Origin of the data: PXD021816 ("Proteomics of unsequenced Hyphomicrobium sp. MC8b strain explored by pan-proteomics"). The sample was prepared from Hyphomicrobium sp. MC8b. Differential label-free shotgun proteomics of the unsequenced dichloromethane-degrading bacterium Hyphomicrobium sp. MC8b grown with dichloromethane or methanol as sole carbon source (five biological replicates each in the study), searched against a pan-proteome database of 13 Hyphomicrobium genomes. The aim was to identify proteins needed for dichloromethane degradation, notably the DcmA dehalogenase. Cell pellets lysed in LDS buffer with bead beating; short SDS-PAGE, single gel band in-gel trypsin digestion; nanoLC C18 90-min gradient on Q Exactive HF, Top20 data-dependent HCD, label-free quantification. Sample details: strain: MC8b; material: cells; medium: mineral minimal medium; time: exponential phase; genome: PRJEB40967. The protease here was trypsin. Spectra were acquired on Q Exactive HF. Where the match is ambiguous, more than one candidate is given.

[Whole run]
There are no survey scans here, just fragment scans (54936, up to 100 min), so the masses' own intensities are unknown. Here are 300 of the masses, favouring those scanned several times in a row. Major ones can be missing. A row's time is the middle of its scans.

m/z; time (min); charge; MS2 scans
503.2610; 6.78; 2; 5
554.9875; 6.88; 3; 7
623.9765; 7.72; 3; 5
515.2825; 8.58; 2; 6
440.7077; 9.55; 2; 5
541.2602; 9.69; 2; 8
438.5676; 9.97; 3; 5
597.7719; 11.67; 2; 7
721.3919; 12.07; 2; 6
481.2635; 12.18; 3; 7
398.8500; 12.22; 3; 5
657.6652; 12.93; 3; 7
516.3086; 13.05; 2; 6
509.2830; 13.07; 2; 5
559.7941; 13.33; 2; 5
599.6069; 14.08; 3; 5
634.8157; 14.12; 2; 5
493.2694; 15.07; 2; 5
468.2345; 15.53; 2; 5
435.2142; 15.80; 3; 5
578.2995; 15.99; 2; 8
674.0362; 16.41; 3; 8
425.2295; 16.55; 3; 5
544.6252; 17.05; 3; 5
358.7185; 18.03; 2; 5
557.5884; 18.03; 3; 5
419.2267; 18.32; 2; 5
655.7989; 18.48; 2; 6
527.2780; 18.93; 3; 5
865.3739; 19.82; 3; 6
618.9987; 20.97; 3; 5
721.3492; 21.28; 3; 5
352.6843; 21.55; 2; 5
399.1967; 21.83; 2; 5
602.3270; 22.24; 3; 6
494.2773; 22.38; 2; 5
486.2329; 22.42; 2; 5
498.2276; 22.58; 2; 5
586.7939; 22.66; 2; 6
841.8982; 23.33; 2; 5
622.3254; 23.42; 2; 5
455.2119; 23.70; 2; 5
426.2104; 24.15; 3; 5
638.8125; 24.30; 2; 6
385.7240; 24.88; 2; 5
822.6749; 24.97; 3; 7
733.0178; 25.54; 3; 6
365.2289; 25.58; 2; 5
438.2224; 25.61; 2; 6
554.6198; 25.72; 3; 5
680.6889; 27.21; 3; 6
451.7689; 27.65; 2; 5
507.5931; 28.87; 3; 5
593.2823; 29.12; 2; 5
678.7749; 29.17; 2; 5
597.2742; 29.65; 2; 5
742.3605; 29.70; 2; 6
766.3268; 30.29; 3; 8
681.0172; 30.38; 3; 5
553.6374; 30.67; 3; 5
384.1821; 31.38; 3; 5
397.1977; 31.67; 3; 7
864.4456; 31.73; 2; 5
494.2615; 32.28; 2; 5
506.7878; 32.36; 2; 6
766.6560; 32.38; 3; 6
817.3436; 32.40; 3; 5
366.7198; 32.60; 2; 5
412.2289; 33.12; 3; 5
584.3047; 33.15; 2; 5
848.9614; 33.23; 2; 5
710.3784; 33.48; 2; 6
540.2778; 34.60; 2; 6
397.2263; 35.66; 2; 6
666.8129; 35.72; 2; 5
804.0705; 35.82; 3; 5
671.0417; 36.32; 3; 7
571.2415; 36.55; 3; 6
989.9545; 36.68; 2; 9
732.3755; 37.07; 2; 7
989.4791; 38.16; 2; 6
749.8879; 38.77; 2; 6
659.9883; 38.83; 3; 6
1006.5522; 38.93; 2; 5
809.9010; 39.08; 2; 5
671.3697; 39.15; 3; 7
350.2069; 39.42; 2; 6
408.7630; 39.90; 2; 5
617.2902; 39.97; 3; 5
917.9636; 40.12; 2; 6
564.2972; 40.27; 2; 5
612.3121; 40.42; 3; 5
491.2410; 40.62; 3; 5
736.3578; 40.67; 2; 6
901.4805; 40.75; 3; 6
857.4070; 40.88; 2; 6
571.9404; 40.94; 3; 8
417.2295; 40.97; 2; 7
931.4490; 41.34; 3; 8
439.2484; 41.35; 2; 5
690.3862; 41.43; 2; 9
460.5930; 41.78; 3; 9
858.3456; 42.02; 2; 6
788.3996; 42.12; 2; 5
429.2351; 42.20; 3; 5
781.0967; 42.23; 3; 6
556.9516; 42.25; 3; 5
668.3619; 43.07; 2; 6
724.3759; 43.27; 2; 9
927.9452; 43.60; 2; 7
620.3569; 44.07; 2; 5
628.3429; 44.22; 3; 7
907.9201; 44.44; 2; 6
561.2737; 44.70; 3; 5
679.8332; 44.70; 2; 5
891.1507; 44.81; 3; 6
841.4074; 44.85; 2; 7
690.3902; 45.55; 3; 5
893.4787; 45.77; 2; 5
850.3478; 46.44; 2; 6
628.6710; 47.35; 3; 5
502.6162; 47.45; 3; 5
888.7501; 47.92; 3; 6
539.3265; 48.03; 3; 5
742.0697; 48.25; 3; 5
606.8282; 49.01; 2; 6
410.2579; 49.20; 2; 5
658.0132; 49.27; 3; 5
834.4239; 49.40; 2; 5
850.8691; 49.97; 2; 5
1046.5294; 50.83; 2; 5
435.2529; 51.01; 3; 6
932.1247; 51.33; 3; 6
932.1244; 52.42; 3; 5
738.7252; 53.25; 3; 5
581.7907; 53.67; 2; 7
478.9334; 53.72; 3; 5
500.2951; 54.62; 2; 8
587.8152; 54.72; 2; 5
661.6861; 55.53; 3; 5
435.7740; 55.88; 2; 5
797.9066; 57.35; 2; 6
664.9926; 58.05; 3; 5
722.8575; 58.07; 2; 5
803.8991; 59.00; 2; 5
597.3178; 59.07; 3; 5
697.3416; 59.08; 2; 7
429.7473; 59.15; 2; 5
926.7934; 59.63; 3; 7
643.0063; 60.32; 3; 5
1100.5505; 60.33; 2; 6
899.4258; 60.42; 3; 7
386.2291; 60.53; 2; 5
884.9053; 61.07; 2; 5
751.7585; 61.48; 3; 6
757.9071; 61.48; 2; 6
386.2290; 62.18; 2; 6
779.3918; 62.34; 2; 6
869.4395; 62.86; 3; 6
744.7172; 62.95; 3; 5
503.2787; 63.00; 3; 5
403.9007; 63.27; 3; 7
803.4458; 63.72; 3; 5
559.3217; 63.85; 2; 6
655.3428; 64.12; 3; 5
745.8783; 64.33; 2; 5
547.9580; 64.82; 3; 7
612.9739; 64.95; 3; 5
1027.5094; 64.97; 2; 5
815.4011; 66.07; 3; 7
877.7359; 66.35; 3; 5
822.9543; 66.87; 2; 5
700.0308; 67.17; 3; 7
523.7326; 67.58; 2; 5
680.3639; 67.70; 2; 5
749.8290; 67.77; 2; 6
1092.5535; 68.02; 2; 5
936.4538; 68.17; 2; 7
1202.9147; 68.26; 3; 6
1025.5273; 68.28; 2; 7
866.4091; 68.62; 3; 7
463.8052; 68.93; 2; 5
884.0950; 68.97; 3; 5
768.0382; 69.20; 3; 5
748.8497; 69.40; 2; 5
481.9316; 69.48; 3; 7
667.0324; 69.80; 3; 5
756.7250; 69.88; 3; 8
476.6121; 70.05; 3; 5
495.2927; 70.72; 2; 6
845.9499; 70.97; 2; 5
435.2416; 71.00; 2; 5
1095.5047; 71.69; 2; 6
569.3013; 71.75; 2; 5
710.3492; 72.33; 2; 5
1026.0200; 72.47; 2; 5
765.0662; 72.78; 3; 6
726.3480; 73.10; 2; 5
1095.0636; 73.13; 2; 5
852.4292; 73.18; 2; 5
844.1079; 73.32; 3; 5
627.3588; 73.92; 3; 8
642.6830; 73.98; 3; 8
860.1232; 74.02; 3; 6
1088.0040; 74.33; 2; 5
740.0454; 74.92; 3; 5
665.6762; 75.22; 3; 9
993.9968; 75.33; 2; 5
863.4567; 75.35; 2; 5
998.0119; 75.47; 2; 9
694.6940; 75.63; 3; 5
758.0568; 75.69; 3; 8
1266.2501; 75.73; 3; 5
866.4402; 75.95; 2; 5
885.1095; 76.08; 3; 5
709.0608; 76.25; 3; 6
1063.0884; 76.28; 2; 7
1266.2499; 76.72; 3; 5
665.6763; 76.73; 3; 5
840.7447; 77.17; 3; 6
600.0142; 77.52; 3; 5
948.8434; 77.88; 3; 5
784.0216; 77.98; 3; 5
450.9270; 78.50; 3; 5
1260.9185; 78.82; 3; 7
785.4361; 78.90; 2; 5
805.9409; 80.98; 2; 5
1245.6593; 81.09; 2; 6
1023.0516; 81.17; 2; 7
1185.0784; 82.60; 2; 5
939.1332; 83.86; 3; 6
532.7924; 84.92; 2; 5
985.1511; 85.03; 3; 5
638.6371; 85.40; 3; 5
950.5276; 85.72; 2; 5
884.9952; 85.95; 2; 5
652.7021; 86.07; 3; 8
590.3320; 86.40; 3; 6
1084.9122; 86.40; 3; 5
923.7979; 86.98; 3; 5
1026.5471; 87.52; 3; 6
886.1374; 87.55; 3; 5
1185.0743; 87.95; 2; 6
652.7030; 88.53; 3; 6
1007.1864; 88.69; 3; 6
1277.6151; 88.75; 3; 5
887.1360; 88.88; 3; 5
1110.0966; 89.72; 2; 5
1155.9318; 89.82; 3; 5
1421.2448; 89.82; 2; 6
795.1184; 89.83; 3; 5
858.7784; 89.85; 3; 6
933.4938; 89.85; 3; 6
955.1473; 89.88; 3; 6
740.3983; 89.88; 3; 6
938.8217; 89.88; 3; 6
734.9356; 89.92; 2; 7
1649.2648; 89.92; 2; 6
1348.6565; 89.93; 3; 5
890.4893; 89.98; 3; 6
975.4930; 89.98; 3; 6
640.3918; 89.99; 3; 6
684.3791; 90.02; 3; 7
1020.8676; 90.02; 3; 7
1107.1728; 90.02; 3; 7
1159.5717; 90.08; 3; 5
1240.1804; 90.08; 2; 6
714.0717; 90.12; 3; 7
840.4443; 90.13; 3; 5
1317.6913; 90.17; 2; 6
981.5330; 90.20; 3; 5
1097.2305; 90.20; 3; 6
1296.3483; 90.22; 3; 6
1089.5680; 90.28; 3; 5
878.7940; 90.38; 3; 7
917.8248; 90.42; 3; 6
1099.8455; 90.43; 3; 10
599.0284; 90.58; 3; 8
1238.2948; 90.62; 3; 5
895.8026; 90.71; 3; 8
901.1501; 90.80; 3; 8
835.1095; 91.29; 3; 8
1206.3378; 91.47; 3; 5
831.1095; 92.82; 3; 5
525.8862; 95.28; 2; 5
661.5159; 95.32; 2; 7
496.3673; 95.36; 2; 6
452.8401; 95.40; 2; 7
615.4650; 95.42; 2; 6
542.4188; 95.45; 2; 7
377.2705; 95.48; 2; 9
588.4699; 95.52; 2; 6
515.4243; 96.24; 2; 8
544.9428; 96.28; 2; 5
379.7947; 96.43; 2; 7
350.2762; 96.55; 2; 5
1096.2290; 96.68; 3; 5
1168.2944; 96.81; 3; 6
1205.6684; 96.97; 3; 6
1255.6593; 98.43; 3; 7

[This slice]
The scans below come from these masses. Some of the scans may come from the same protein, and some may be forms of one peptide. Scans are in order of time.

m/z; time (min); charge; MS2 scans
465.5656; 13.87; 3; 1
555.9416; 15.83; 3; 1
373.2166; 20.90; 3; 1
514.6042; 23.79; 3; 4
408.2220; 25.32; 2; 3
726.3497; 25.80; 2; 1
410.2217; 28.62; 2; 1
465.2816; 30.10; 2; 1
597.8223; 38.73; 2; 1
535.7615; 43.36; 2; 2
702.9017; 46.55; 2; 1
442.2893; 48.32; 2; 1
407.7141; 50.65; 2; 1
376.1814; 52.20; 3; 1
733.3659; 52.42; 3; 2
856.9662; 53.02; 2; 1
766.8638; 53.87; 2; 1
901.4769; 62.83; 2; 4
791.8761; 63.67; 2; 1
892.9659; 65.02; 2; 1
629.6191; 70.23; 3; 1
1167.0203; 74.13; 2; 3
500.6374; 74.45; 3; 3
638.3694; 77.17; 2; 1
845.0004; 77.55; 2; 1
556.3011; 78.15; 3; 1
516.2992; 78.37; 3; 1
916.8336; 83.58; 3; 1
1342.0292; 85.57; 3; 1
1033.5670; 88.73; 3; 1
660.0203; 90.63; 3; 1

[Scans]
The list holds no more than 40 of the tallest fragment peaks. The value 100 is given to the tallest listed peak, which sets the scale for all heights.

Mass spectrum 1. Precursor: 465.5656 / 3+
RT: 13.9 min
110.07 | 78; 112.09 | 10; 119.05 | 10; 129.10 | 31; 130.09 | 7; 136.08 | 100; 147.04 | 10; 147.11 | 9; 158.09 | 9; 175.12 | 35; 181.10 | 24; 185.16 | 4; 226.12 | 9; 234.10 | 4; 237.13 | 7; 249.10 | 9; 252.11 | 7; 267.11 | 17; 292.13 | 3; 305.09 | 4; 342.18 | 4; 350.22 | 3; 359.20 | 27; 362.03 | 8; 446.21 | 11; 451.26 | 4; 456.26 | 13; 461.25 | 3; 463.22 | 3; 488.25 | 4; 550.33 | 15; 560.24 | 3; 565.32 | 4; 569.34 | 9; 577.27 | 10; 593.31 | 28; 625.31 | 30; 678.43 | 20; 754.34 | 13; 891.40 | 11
Identified fragments:
175.12,y1
359.20,y3
488.25,y4
625.31,y5
754.34,y6
891.40,y7
446.21,y7++
292.13,b2
158.09,y1-NH3
342.18,y3-NH3
237.13,int VH
249.10,int HE-H2O
267.11,int HE
350.22,int IVH
110.07,imm(H)
112.09,imm(R-NH3)
136.08,imm(Y)
Peptide call: YQIVHEHEPSR
Posterior probability: 0.99
Protein: Tautomerase enzyme (SAMN04488557_1896, A0A1I7NF42, Hyphomicrobium facile)

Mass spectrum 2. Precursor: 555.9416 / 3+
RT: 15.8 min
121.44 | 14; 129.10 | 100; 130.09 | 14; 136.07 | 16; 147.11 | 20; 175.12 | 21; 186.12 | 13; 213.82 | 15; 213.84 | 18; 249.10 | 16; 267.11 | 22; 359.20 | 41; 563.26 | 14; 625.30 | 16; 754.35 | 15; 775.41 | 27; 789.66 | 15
Relative to scan 1, the neutral mass is about 271.13 Da heavier. The peaks in common include scan 1's y1, y3, y5 and y6. Moved by the same mass: scan 1's b2 to 563.26 (b4 here).
Identified fragments:
175.12,y1
359.20,y3
625.30,y5
754.35,y6
563.26,b4
775.41,b6
136.07,imm(Y)
Peptide call: DRYQIVHEHEPSR
Posterior probability: 0.99
Protein: Tautomerase enzyme (SAMN04488557_1896, A0A1I7NF42, Hyphomicrobium facile)

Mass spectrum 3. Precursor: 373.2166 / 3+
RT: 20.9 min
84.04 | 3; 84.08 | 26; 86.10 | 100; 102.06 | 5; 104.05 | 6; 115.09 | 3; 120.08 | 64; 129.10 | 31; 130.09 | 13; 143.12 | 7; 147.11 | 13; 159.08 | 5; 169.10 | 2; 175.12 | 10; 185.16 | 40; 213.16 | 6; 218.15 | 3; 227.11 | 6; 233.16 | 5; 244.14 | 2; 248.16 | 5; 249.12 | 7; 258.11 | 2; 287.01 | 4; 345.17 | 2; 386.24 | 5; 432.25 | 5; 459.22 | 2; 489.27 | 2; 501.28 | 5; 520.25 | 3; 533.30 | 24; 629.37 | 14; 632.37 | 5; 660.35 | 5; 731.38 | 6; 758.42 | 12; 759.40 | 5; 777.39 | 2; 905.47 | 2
Identified fragments:
147.11,y1
218.15,y2
386.24,y4
629.37,y6
758.42,y7
213.16,b2
489.27,b4
129.10,y1-H2O
130.09,y1-NH3
501.28,y9-NH3++
185.16,a2
169.10,int PA
244.14,int SR
84.04,imm(E-H2O)
84.08,imm(K-NH3)
86.10,imm(L/I)
102.06,imm(E)
120.08,imm(F)
Peptide call: VIFESRPAAK
Posterior probability: 0.99
Protein: Glucose/arabinose dehydrogenase, beta-propeller fold (SAMN04488557_1902, A0A1I7NF31, Hyphomicrobium facile)

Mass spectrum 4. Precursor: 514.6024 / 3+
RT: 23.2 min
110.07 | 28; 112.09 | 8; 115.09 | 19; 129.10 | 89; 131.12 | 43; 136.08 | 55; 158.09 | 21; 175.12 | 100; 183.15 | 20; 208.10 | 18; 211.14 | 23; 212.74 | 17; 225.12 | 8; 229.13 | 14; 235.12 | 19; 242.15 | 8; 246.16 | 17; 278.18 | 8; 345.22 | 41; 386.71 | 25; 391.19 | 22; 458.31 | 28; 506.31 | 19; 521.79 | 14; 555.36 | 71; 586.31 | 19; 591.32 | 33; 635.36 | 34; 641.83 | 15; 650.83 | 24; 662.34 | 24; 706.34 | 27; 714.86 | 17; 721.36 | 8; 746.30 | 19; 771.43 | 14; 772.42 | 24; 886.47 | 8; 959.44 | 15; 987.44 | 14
Identified fragments:
175.12,y1
246.16,y2
345.22,y3
458.31,y4
555.36,y5
278.18,y5++
771.43,y7
886.47,y8
521.79,y9++
586.31,y10++
650.83,y11++
714.86,y12++
242.15,b2
987.44,b8
158.09,y1-NH3
229.13,y2-NH3
641.83,y11-H2O++
706.34,y12-NH3++
225.12,b2-NH3
959.44,a8
183.15,int PI-CO
211.14,int PI
112.09,imm(R-NH3)
Peptide call: LQEERDSEPIVAR
Posterior probability: 0.99
Protein: DNA polymerase III subunit alpha (SAMN04488557_2046, A0A1I7NG78, Hyphomicrobium facile)

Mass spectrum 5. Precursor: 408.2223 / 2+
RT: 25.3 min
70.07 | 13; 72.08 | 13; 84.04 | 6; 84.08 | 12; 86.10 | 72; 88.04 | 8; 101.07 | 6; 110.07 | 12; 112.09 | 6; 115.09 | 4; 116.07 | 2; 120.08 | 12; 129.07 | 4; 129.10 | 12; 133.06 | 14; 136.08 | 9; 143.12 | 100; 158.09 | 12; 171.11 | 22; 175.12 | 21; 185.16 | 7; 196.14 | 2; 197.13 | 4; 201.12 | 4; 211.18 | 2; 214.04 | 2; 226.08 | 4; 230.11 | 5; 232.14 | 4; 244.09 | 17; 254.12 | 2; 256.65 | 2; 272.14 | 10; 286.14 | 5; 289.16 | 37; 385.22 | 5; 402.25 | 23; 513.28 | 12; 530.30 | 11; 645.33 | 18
Identified fragments:
175.12,y1
232.14,y2
289.16,y3
402.25,y4
530.30,y5
645.33,y6
171.11,b2
286.14,b3
158.09,y1-NH3
272.14,y3-NH3
385.22,y4-NH3
513.28,y5-NH3
143.12,a2
244.09,int DQ
84.04,imm(Q-NH3)
86.10,imm(L/I)
88.04,imm(D)
101.07,imm(Q)
112.09,imm(R-NH3)
Peptide call: GLDQIGGR
Posterior probability: 0.99
Protein: Glucose/arabinose dehydrogenase, beta-propeller fold (SAMN04488557_1902, A0A1I7NF31, Hyphomicrobium facile)

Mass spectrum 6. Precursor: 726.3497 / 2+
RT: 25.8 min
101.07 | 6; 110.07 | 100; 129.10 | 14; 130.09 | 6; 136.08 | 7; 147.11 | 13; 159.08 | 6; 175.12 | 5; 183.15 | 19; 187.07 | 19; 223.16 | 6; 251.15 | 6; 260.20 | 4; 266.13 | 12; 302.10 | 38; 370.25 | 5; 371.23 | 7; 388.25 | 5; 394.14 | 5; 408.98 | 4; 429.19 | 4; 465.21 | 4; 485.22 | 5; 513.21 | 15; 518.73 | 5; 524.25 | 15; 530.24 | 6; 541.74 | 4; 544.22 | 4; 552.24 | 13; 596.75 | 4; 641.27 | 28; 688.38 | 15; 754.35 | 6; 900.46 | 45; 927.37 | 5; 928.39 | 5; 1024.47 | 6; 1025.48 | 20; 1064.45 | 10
Identified fragments:
147.11,y1
260.20,y2
388.25,y3
688.38,y5
900.46,y7
187.07,b2
302.10,b3
552.24,b5
1064.45,b9
596.75,b10++
129.10,y1-H2O
130.09,y1-NH3
370.25,y3-H2O
371.23,y3-NH3
159.08,a2
524.25,a5
223.16,int LH-CO
251.15,int LH
266.13,int HQ
429.19,int YHQ
513.21,int HPDY
544.22,int DYHQ
641.27,int PDYHQ
754.35,int PDYHQI
101.07,imm(Q)
110.07,imm(H)
136.08,imm(Y)
Peptide call: DADLHPDYHQIK
Posterior probability: 0.99
Protein: Large ribosomal subunit protein bL31 (rpmE, N0BFF1, Hyphomicrobium denitrificans)

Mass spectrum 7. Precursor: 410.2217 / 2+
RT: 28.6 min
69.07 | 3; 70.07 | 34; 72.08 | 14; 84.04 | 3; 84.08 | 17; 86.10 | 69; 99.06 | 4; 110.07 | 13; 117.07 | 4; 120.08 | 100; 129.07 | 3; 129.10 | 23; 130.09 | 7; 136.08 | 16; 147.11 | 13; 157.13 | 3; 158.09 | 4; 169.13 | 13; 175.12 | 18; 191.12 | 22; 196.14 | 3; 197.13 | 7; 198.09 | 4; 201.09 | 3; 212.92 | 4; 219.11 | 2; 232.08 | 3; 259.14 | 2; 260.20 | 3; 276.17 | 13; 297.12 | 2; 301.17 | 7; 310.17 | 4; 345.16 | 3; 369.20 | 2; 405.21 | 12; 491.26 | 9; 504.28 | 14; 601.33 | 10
Identified fragments:
175.12,y1
276.17,y2
405.21,y3
504.28,y4
601.33,y5
301.17,y5++
219.11,b2
158.09,y1-NH3
259.14,y2-NH3
191.12,a2
169.13,int PV-CO
197.13,int PV
70.07,imm(P)
72.08,imm(V)
84.04,imm(E-H2O)
120.08,imm(F)
Peptide call: AFPVETR
Posterior probability: 0.85
Protein: ATP-dependent helicase HrpB (SAMN04488557_3091, A0A1I7NRK1, Hyphomicrobium facile)

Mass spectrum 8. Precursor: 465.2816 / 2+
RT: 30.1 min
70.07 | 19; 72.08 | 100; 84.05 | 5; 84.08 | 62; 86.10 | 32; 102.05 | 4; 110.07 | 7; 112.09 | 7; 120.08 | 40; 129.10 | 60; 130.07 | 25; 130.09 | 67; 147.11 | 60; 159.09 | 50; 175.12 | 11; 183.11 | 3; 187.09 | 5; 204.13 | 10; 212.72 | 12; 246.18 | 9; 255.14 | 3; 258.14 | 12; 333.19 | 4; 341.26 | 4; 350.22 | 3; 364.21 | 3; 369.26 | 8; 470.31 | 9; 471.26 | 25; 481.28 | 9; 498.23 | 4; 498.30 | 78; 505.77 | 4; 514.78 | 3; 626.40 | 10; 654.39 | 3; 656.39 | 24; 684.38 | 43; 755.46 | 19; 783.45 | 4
Identified fragments:
147.11,y1
246.18,y2
369.26,b3
498.30,b4
684.38,b5
783.45,b6
129.10,y1-H2O
130.09,y1-NH3
481.28,b4-NH3
341.26,a3
470.31,a4
656.39,a5
755.46,a6
72.08,imm(V)
84.05,imm(E-H2O)
84.08,imm(K-NH3)
86.10,imm(L/I)
102.05,imm(E)
112.09,imm(R-NH3)
159.09,imm(W)
Peptide call: RVLEWVK
Posterior probability: 0.65

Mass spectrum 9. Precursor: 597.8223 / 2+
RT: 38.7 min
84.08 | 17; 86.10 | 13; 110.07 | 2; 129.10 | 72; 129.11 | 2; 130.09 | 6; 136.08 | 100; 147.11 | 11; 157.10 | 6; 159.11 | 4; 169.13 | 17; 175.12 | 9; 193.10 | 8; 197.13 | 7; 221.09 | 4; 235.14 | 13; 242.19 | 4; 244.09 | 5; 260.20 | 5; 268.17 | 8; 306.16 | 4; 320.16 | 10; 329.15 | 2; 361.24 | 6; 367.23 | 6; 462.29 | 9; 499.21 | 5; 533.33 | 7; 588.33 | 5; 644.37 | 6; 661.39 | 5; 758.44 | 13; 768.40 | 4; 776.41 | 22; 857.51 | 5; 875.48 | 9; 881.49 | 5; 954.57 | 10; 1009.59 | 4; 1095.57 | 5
Identified fragments:
147.11,y1
260.20,y2
361.24,y3
462.29,y4
533.33,y5
661.39,y6
776.41,y7
875.48,y8
1095.57,y10
157.10,b2
320.16,b3
130.09,y1-NH3
644.37,y6-NH3
129.10,a2
193.10,int GY-CO
221.09,int GY
244.09,int DQ
84.08,imm(K-NH3)
86.10,imm(L/I)
136.08,imm(Y)
Peptide call: VGYVDQATTLK
Posterior probability: 0.99
Probably mixed in: LKPVAVVDNLK [z=2] - b2 242.19, y5 588.33, y7 758.44, y8 857.51, y9 954.57

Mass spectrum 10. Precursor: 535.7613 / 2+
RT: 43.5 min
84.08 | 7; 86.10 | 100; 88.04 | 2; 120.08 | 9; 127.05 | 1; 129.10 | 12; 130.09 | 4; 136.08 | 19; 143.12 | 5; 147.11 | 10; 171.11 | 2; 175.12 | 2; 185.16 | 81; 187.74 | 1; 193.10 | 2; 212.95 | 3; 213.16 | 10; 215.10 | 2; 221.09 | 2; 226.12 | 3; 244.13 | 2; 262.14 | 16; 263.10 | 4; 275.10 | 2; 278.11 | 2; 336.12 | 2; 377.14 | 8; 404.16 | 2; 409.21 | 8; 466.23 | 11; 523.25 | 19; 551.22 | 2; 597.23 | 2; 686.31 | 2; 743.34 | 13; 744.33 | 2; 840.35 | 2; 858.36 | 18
Identified fragments:
147.11,y1
262.14,y2
409.21,y3
466.23,y4
523.25,y5
686.31,y6
743.34,y7
858.36,y8
213.16,b2
129.10,y1-H2O
130.09,y1-NH3
244.13,y2-H2O
840.35,y8-H2O
185.16,a2
193.10,int GY-CO
215.10,int VD
221.09,int GY
263.10,int FD
278.11,int GYG
336.12,int DGY
377.14,int GGFD
84.08,imm(K-NH3)
86.10,imm(L/I)
88.04,imm(D)
120.08,imm(F)
136.08,imm(Y)
Peptide call: LVDGYGGFDK
Posterior probability: 0.99

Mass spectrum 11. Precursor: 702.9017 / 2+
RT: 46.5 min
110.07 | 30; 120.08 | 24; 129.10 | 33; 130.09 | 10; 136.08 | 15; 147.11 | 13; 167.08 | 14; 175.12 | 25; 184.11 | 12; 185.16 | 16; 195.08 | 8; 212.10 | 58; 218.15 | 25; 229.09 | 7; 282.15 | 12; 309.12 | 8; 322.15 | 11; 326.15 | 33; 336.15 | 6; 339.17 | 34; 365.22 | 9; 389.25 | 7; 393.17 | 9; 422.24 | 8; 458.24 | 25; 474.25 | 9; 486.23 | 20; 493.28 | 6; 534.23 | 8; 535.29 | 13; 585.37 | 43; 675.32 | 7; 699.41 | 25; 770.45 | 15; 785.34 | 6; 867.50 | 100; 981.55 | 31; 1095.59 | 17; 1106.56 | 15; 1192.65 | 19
Identified fragments:
175.12,y1
389.25,y3
585.37,y5
699.41,y6
770.45,y7
867.50,y8
981.55,y9
1095.59,y10
1192.65,y11
185.16,a2
326.15,int PNN
Peptide call: LVPNNPANPVTLR
Posterior probability: 0.99
Protein: DNA polymerase III subunit alpha (SAMN04488557_2046, A0A1I7NG78, Hyphomicrobium facile)

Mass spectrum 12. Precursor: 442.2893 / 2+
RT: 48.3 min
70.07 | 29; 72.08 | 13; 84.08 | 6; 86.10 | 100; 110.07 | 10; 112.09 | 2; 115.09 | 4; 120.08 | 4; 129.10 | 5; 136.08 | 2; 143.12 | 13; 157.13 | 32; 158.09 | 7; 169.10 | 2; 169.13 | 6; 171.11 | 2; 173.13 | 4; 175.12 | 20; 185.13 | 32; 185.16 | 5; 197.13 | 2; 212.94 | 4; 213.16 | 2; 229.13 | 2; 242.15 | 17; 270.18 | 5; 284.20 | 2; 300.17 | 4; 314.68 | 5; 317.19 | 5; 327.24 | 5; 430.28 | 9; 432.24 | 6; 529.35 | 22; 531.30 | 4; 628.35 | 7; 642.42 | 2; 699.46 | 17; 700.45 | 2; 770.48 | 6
Identified fragments:
175.12,y1
317.19,y3
430.28,y4
529.35,y5
642.42,y6
699.46,y7
185.13,b2
242.15,b3
158.09,y1-NH3
229.13,y2-NH3
300.17,y3-NH3
157.13,a2
143.12,int GI-CO
171.11,int GI
185.16,int IV-CO
213.16,int IV
270.18,int GIV
284.20,int VIA
72.08,imm(V)
86.10,imm(L/I)
112.09,imm(R-NH3)
Peptide call: LAGIVIAAR
Posterior probability: 0.99
Protein: DNA polymerase III subunit alpha (SAMN04488557_2046, A0A1I7NG78, Hyphomicrobium facile)

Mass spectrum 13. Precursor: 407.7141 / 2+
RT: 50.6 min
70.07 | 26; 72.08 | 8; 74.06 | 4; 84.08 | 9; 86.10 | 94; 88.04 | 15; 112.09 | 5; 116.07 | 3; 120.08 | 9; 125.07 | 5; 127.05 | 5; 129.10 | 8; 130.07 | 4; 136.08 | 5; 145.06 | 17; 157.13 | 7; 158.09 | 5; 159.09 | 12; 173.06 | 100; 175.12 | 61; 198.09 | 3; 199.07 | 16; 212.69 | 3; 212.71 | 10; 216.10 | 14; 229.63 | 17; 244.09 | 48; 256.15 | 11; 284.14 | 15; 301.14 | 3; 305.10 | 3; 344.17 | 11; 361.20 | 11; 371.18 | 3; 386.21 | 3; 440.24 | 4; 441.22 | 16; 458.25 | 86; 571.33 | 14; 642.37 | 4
Identified fragments:
175.12,y1
361.20,y2
458.25,y3
571.33,y4
642.37,y5
173.06,b2
244.09,b3
158.09,y1-NH3
344.17,y2-NH3
440.24,y3-H2O
441.22,y3-NH3
88.04,a1
145.06,a2
216.10,a3
256.15,int PW-CO
284.14,int PW
70.07,imm(P)
86.10,imm(L/I)
112.09,imm(R-NH3)
159.09,imm(W)
Peptide call: DGALPWR
Posterior probability: 0.99

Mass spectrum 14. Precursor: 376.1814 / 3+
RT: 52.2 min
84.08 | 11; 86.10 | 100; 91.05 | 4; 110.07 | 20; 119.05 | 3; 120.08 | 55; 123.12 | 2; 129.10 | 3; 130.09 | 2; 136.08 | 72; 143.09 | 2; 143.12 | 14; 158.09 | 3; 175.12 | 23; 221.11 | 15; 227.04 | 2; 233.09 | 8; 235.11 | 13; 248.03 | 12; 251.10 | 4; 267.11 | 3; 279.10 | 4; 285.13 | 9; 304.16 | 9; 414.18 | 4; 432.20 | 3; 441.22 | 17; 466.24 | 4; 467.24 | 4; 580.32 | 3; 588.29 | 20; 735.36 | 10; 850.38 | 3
Identified fragments:
175.12,y1
304.16,y2
441.22,y3
221.11,y3++
588.29,y4
735.36,y5
850.38,y6
158.09,y1-NH3
251.10,int YD-CO
267.11,int HE
279.10,int YD
285.13,int FH
432.20,int FFH
86.10,imm(L/I)
110.07,imm(H)
120.08,imm(F)
136.08,imm(Y)
Peptide call: IYDFFHER
Posterior probability: 0.99
Protein: UvrABC system protein C (uvrC, A0A1I7NGZ6, Hyphomicrobium facile)

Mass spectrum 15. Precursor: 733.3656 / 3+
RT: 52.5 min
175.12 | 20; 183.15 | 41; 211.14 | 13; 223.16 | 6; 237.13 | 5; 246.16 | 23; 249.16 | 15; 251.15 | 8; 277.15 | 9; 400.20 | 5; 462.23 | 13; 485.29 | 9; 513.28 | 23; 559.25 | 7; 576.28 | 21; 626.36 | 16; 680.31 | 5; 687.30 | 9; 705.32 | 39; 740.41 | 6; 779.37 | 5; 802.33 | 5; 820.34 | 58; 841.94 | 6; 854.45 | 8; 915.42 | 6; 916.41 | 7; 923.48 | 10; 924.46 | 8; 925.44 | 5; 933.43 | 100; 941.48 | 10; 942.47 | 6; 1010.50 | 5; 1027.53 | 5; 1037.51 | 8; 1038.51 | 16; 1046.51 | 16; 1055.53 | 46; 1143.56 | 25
Identified fragments:
175.12,y1
246.16,y2
462.23,y4
576.28,y5
705.32,y6
820.34,y7
933.43,y8
1046.51,y9
1143.56,y10
277.15,b2
513.28,b4
626.36,b5
740.41,b6
854.45,b7
941.48,b8
1055.53,b9
559.25,y5-NH3
687.30,y6-H2O
802.33,y7-H2O
915.42,y8-H2O
916.41,y8-NH3
923.48,b8-H2O
924.46,b8-NH3
1037.51,b9-H2O
1038.51,b9-NH3
249.16,a2
485.29,a4
1027.53,a9
183.15,int PI-CO
211.14,int PI
223.16,int HI-CO
237.13,int VH
251.15,int HI
400.20,int YVH
Peptide call: IYVHINNSNPILDENSEAR
Posterior probability: 0.99
Protein: Coenzyme PQQ synthesis protein B (pqqB, A0A1I7NW01, Hyphomicrobium facile)

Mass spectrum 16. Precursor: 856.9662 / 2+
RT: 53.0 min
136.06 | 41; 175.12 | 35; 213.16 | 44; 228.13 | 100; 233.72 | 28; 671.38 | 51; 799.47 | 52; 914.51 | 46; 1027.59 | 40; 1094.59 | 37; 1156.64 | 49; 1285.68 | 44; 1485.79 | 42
Identified fragments:
175.12,y1
671.38,y7
799.47,y8
914.51,y9
1027.59,y10
1156.64,y11
1285.68,y12
1485.79,y14
228.13,b2
Peptide call: VQSIEELDKAAAAVP[+15.9949]R
Posterior probability: 0.70
Protein: DNA polymerase III subunit alpha (SAMN04488557_2046, A0A1I7NG78, Hyphomicrobium facile), if the peptide is right

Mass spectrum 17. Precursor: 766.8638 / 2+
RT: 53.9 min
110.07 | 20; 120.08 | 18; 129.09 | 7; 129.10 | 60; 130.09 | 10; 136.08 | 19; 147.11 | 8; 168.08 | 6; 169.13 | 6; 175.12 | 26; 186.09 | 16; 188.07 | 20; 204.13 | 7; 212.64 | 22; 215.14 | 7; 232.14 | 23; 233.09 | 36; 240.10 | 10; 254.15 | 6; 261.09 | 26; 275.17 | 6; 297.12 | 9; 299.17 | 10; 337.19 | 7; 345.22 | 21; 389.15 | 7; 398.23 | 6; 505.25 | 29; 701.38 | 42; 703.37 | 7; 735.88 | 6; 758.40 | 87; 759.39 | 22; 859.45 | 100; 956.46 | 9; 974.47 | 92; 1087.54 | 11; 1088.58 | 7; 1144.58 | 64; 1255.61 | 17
Identified fragments:
175.12,y1
232.14,y2
345.22,y3
505.25,y4
701.38,y6
758.40,y7
859.45,y8
974.47,y9
1144.58,y11
261.09,b2
389.15,b3
956.46,y9-H2O
1255.61,y12-NH3
233.09,a2
186.09,int QG
254.15,int GPV
299.17,int QGL
Peptide call: MEQGLDTGPVC[+57.0215]LGR
Posterior probability: 0.99
Protein: Methionyl-tRNA formyltransferase (fmt, A0A1I7MVK9, Hyphomicrobium facile)

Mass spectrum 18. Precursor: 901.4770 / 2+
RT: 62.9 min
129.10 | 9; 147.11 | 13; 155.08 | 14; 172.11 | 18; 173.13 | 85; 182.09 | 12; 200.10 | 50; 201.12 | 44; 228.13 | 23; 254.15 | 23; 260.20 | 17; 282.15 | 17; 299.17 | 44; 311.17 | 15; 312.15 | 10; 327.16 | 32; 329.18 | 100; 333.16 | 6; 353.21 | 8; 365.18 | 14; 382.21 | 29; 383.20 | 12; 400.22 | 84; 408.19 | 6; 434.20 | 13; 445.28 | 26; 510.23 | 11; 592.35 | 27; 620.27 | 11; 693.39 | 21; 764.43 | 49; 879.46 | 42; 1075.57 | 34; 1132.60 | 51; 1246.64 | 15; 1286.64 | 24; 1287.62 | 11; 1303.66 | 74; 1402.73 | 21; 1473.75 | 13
Identified fragments:
147.11,y1
260.20,y2
445.28,y4
592.35,y5
693.39,y6
764.43,y7
879.46,y8
1075.57,y10
1132.60,y11
1246.64,y12
1303.66,y13
1402.73,y14
201.12,b2
329.18,b3
400.22,b4
129.10,y1-H2O
1286.64,y13-NH3
311.17,b3-H2O
312.15,b3-NH3
382.21,b4-H2O
383.20,b4-NH3
173.13,a2
155.08,int GP
172.11,int QA-CO
200.10,int QA
228.13,int VQ
254.15,int GPV
299.17,int VQA
333.16,int FNA
434.20,int ATFN
Peptide call: TVQAVGNGPVDATFNAIK
Posterior probability: 0.99

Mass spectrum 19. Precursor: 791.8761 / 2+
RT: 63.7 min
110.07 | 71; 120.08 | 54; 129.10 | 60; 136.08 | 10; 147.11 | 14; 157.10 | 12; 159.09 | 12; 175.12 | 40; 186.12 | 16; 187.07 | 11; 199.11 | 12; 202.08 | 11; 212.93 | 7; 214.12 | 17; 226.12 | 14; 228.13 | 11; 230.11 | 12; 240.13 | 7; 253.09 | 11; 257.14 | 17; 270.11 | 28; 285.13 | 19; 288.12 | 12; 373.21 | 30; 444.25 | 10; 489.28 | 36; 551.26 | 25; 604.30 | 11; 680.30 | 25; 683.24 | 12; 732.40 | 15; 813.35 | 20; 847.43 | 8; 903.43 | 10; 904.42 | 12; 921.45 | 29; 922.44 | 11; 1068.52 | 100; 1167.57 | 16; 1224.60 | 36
Identified fragments:
175.12,y1
551.26,y5
680.30,y6
921.45,y8
1068.52,y9
1167.57,y10
1224.60,y11
187.07,b2
288.12,b3
903.43,y8-H2O
904.42,y8-NH3
604.30,y11-NH3++
270.11,b3-H2O
129.10,int GV-CO
157.10,int GV
228.13,int AGV
230.11,int TAG
120.08,imm(F)
Peptide call: ADTAGVFQLESTGMR
Posterior probability: 0.90
Protein: DNA polymerase III subunit alpha (SAMN04488557_2046, A0A1I7NG78, Hyphomicrobium facile)

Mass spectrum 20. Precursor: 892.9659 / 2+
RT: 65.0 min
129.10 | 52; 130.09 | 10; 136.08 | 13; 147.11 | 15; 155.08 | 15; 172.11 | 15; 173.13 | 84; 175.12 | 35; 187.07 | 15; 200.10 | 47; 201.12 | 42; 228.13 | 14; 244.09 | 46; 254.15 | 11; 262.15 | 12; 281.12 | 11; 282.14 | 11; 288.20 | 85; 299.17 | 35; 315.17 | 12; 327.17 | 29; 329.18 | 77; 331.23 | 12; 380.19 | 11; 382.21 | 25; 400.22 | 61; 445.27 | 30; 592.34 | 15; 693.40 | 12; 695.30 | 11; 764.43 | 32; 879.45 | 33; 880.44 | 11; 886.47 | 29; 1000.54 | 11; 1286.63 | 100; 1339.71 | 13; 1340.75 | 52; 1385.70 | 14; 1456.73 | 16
Compared with scan 18, this peptide measures about 17.02 Da lighter. Shared peaks include scan 18's b3, b4, y1, y4, y5, y6, y7 and y8. Moved by the same mass: scan 18's y13 to 1286.63, y14 to 1385.70.
Identified fragments:
147.11,y1
331.23,y3
445.27,y4
592.34,y5
693.40,y6
764.43,y7
879.45,y8
1286.63,y13
1385.70,y14
1456.73,y15
201.12,b2
329.18,b3
400.22,b4
129.10,y1-H2O
130.09,y1-NH3
382.21,b4-H2O
173.13,a2
155.08,int GP
172.11,int QA-CO
187.07,int DA
200.10,int QA
228.13,int VQ
254.15,int GPV
299.17,int VQA
Peptide call: TVQAVGN[-17.0265]GPVDATFNAIK
Posterior probability: 0.70

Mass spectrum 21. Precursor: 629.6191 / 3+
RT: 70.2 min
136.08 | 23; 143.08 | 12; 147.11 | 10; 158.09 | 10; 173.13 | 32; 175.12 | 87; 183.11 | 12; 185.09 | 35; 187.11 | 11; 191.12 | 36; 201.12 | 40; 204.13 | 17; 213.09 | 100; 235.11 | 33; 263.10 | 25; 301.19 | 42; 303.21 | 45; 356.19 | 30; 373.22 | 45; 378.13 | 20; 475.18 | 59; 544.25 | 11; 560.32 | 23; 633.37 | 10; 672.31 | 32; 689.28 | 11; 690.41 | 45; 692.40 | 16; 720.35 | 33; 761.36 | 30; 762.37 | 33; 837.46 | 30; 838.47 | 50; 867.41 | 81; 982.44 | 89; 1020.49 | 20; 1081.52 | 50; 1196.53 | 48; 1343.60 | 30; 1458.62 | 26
Identified fragments:
175.12,y1
303.21,y2
560.32,y4
720.35,y5
867.41,y6
982.44,y7
1081.52,y8
1196.53,y9
1343.60,y10
672.31,y10++
1458.62,y11
201.12,b2
544.25,b5
158.09,y1-NH3
183.11,b2-H2O
173.13,a2
185.09,int PD-CO
213.09,int PD
235.11,int DF-CO
263.10,int DF
378.13,int DFD
475.18,int PDFD
689.28,int PDFDVD
Peptide call: ISMPDFDVDFC[+57.0215]QEKR
Posterior probability: 0.99
Protein: a variant or close relative of DNA polymerase III subunit alpha (SAMN04488557_2046, A0A1I7NG78, Hyphomicrobium facile)

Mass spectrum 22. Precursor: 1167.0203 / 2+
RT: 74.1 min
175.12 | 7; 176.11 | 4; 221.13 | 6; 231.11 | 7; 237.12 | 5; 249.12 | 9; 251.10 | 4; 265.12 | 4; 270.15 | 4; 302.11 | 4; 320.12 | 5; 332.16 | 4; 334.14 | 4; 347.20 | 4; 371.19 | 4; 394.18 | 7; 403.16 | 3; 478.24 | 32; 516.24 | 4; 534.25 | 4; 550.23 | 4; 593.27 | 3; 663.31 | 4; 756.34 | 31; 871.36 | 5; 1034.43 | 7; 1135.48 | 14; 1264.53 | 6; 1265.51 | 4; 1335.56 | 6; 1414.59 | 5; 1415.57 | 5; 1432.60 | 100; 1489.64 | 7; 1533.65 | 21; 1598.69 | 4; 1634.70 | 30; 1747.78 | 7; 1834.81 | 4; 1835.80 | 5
Identified fragments:
175.12,y1
347.20,y3
478.24,y4
593.27,y5
756.34,y6
871.36,y7
1034.43,y8
1135.48,y9
1264.53,y10
1335.56,y11
1432.60,y12
1533.65,y13
1634.70,y14
1747.78,y15
1834.81,y16
249.12,b2
1414.59,y12-H2O
1415.57,y12-NH3
231.11,b2-H2O
394.18,b3-H2O
221.13,a2
237.12,int TY-CO
251.10,int YS
265.12,int TY
270.15,int TPA
371.19,int TTPA
Peptide call: FTYSSLTTPAETYDYDMATR
Posterior probability: 0.99

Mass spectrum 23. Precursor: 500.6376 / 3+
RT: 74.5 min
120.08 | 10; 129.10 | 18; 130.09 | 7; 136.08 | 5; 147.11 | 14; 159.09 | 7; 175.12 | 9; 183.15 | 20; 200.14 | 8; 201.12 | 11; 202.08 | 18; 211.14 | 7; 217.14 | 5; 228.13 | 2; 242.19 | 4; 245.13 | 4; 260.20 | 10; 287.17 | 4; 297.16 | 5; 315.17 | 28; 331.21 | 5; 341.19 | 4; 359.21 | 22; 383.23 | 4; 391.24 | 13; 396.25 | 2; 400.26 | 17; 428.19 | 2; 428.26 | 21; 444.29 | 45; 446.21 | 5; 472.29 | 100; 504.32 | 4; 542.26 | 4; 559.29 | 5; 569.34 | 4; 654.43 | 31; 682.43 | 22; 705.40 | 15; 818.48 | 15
Identified fragments:
147.11,y1
260.20,y2
391.24,y3
504.32,y4
705.40,y6
818.48,y7
359.21,b3
472.29,b4
569.34,b5
682.43,b6
129.10,y1-H2O
130.09,y1-NH3
242.19,y2-H2O
341.19,b3-H2O
228.13,b4-NH3++
331.21,a3
444.29,a4
654.43,a6
183.15,int IP-CO
201.12,int LS
202.08,int SN
211.14,int IP
217.14,int IM-CO
245.13,int IM
297.16,int LSN-H2O
315.17,int LSN
446.21,int SNIM
Peptide call: RTTIPILSNIMLK
Posterior probability: 0.99

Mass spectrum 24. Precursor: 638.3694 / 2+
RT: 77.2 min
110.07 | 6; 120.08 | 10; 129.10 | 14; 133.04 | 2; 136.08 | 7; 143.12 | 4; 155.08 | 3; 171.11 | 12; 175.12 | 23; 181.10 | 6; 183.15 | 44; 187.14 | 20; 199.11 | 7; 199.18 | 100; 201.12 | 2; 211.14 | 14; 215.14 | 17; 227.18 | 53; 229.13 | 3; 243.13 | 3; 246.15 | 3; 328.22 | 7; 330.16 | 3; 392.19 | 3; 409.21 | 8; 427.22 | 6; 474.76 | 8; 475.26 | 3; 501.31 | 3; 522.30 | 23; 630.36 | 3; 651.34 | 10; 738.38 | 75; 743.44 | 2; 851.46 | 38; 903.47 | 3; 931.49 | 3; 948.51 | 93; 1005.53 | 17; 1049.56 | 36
Identified fragments: no ion series assigned
Peptide call: none found

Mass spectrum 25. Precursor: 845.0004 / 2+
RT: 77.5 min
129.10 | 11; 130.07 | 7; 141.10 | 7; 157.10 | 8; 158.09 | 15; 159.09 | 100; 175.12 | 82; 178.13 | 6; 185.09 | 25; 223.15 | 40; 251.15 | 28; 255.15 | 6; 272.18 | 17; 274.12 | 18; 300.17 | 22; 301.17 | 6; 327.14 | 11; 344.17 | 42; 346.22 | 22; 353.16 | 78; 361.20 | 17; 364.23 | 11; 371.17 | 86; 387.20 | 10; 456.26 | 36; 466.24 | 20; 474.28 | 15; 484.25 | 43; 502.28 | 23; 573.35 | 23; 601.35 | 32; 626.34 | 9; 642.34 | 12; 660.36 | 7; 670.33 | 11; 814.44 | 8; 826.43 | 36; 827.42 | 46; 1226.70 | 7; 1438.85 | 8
Identified fragments:
1226.70,y14
1438.85,y16
251.15,b2
129.10,y1-H2O
814.44,y9-NH3
573.35,b6-H2O
223.15,a2
Peptide call: HLVIGAGPIGLAMGAALK
Posterior probability: 0.55
Alternatives: HLIVGAGPIGLAMGAALK 0.05
The peaks leave doubt about the order of one residue pair.
Protein: Trimethylamine monooxygenase (HYPDE_37658, N0B851, Hyphomicrobium denitrificans), if the peptide is right

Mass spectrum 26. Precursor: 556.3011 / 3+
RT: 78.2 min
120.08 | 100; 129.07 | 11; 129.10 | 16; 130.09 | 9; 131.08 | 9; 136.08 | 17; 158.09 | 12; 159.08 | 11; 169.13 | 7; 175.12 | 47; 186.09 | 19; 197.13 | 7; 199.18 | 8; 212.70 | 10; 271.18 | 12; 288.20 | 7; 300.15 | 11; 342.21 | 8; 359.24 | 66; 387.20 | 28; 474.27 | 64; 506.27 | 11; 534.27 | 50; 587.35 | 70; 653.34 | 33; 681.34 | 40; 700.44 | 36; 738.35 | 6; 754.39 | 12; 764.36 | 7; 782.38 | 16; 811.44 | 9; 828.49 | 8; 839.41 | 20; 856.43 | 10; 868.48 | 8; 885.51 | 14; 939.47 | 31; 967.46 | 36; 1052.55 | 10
Identified fragments:
175.12,y1
288.20,y2
359.24,y3
474.27,y4
587.35,y5
700.44,y6
828.49,y7
885.51,y8
387.20,b3
534.27,b4
681.34,b5
782.38,b6
839.41,b7
967.46,b8
158.09,y1-NH3
271.18,y2-NH3
342.21,y6-NH3++
868.48,y8-NH3
506.27,a4
653.34,a5
754.39,a6
939.47,a8
131.08,int TG-CO
159.08,int TG
186.09,int GQ
300.15,int LDA
120.08,imm(F)
Peptide call: RSE[+14.0157]FFTGQLLDALR
Posterior probability: 0.30
Alternatives: RSE[+14.0157]FFTGQLLDAIR 0.30; R[+14.0157]SEFFTGQLLDALR 0.25
Protein: Lytic murein transglycosylase (SAMN04488557_0080, A0A1I7MTL7, Hyphomicrobium facile)

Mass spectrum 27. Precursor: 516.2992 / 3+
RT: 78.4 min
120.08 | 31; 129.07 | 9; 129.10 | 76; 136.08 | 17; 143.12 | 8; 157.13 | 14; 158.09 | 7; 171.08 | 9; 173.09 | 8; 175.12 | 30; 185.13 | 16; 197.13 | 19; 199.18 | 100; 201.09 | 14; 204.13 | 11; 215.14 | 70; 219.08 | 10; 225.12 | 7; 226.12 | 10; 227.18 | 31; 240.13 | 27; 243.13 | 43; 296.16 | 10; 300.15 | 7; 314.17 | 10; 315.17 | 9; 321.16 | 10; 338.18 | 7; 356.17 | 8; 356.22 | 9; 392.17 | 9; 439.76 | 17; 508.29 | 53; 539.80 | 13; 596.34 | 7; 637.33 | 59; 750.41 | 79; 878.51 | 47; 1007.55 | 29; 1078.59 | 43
Identified fragments:
175.12,y1
338.18,y2
508.29,y4
637.33,y5
750.41,y6
878.51,y7
439.76,y7++
1007.55,y8
1078.59,y9
539.80,y9++
596.34,y10++
227.18,b2
356.22,b3
158.09,y1-NH3
321.16,y2-NH3
199.18,a2
157.13,int IA-CO
173.09,int AE-CO
185.13,int IA
201.09,int AE
215.14,int LE-CO
225.12,int LE-H2O
243.13,int LE
296.16,int EIA-H2O
300.15,int LEG
314.17,int EIA
136.08,imm(Y)
Peptide call: LLEIAEKLEGLYR
Posterior probability: 0.99
Protein: DNA polymerase III subunit alpha (SAMN04488557_2046, A0A1I7NG78, Hyphomicrobium facile)

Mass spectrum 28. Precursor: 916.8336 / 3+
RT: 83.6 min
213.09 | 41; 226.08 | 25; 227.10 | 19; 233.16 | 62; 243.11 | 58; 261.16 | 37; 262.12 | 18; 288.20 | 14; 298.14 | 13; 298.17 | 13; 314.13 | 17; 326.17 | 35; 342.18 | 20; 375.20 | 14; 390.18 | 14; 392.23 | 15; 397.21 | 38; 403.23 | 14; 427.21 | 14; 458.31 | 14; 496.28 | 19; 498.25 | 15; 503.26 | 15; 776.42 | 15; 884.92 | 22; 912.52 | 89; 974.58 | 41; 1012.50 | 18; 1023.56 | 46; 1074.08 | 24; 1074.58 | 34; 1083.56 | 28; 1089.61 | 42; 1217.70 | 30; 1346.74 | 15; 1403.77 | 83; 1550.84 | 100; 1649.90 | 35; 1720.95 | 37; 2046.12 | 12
Identified fragments:
288.20,y2
458.31,y4
974.58,y8
1089.61,y9
1217.70,y10
1346.74,y11
1403.77,y12
1550.84,y13
1023.56,y18++
1074.08,y19++
261.16,b2
375.20,b3
503.26,b4
233.16,a2
213.09,int PD
243.11,int NQ
262.12,int FN
314.13,int TPD
342.18,int NQV
390.18,int FNQ
496.28,int PDVAI
1074.58,y19++ M+1
Peptide call: LFNQVTPDVAIFGEKDFQQLAVLR
Posterior probability: 0.99

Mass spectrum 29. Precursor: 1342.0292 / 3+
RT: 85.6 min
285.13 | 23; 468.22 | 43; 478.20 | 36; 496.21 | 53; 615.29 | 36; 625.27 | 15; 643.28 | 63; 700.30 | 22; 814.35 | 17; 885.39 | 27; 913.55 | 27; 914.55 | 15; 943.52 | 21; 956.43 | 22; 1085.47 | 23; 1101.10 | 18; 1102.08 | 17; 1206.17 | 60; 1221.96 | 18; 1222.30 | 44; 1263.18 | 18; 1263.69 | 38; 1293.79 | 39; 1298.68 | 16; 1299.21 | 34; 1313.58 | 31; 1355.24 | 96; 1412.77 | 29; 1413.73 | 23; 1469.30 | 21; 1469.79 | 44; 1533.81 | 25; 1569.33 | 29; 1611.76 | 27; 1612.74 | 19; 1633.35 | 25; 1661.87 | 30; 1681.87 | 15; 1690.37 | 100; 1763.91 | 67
Identified fragments: no ion series assigned
Peptide call: no peptide assigned

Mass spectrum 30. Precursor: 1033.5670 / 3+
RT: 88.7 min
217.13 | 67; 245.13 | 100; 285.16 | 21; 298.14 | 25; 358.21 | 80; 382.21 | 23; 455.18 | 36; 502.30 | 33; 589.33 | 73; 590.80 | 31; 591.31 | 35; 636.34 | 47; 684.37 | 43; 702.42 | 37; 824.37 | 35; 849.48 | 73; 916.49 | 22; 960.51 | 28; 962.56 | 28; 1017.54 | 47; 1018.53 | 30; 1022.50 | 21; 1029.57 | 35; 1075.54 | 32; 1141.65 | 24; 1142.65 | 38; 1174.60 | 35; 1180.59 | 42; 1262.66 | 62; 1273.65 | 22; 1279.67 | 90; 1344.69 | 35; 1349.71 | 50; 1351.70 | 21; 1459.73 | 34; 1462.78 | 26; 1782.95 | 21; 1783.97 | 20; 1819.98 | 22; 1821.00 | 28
Identified fragments:
502.30,y5
589.33,y6
702.42,y7
849.48,y8
962.56,y9
1262.66,y12
1349.71,y13
1462.78,y14
1819.98,y17
636.34,b6
1017.54,b10
1180.59,b11
1279.67,b12
217.13,int PF-CO
245.13,int PF
285.16,int VAN
298.14,int PEA
358.21,int PFL
382.21,int PVAN
1821.00,y17 M+1
Peptide call: LPEAPQPVANYVPFLISGDQLFISGQVAK
Posterior probability: 0.90
Protein: Enamine deaminase RidA, house cleaning of reactive enamine intermediates, YjgF/YER057c/UK114 family (SAMN04488557_0965, A0A1I7N0T4, Hyphomicrobium facile)

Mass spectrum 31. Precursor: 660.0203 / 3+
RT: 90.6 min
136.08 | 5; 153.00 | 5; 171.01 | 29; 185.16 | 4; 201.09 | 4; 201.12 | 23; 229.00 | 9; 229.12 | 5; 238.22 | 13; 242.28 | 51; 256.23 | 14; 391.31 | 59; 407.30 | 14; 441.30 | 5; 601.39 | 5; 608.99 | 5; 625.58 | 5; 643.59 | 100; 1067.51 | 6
Identified fragments: no ion series assigned
Peptide call: no reliable match

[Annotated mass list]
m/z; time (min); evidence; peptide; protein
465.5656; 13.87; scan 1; YQIVHEHEPSR; Tautomerase enzyme (A0A1I7NF42)
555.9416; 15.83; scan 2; DRYQIVHEHEPSR; Tautomerase enzyme (A0A1I7NF42)
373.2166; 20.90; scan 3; VIFESRPAAK; Glucose/arabinose dehydrogenase, beta-propeller fold (A0A1I7NF31)
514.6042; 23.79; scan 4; LQEERDSEPIVAR; DNA polymerase III subunit alpha (A0A1I7NG78)
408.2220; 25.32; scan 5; GLDQIGGR; Glucose/arabinose dehydrogenase, beta-propeller fold (A0A1I7NF31)
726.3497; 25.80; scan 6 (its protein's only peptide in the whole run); DADLHPDYHQIK; rpmE (rests on one peptide)
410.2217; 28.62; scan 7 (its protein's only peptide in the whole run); AFPVETR; ATP-dependent helicase HrpB (A0A1I7NRK1) (rests on one peptide)
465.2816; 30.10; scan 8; RVLEWVK (uncertain); -
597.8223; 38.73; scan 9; VGYVDQATTLK; -
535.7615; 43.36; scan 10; LVDGYGGFDK; -
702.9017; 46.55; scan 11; LVPNNPANPVTLR; DNA polymerase III subunit alpha (A0A1I7NG78)
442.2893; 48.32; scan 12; LAGIVIAAR; DNA polymerase III subunit alpha (A0A1I7NG78)
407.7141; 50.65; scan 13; DGALPWR; -
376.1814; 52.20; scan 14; IYDFFHER; uvrC
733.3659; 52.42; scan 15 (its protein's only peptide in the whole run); IYVHINNSNPILDENSEAR; pqqB (rests on one peptide)
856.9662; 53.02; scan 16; VQSIEELDKAAAAVP[+15.9949]R (uncertain); DNA polymerase III subunit alpha (A0A1I7NG78), if the peptide is right
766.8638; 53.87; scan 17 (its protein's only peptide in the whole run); MEQGLDTGPVC[+57.0215]LGR; fmt (rests on one peptide)
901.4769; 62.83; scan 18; TVQAVGNGPVDATFNAIK; -
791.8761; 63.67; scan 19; ADTAGVFQLESTGMR; DNA polymerase III subunit alpha (A0A1I7NG78)
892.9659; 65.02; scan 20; TVQAVGN[-17.0265]GPVDATFNAIK (uncertain); -
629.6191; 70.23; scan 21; ISMPDFDVDFC[+57.0215]QEKR; a variant or close relative of DNA polymerase III subunit alpha (A0A1I7NG78)
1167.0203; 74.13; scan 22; FTYSSLTTPAETYDYDMATR; -
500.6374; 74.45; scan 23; RTTIPILSNIMLK; -
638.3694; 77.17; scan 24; unknown; -
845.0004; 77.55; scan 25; HLVIGAGPIGLAMGAALK (uncertain); Trimethylamine monooxygenase (N0B851), if the peptide is right
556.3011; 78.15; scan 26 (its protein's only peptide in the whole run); RSE[+14.0157]FFTGQLLDALR (site uncertain); Lytic murein transglycosylase (A0A1I7MTL7) (rests on one peptide)
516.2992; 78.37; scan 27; LLEIAEKLEGLYR; DNA polymerase III subunit alpha (A0A1I7NG78)
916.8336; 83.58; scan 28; LFNQVTPDVAIFGEKDFQQLAVLR; -
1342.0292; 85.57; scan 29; unknown; -
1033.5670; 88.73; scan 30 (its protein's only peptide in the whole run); LPEAPQPVANYVPFLISGDQLFISGQVAK; Enamine deaminase RidA, house cleaning of reactive enamine intermediates, YjgF/YER057c/UK114 family (A0A1I7N0T4) (rests on one peptide)
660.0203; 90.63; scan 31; unknown; -

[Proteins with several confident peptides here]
- Scans 1 and 2: 2 peptides of Tautomerase enzyme (SAMN04488557_1896, A0A1I7NF42, Hyphomicrobium facile). These scans cover residues 38-50 of its 130 residues.
- Scans 3 and 5: 2 peptides of Glucose/arabinose dehydrogenase, beta-propeller fold (SAMN04488557_1902, A0A1I7NF31, Hyphomicrobium facile). These scans cover residues 169-186 of its 414 residues.
- Scans 4, 11, 12, 19, 21 and 27: 6 peptides of DNA polymerase III subunit alpha (SAMN04488557_2046, A0A1I7NG78, Hyphomicrobium facile) or of its close relatives. Scan 16 may belong here too.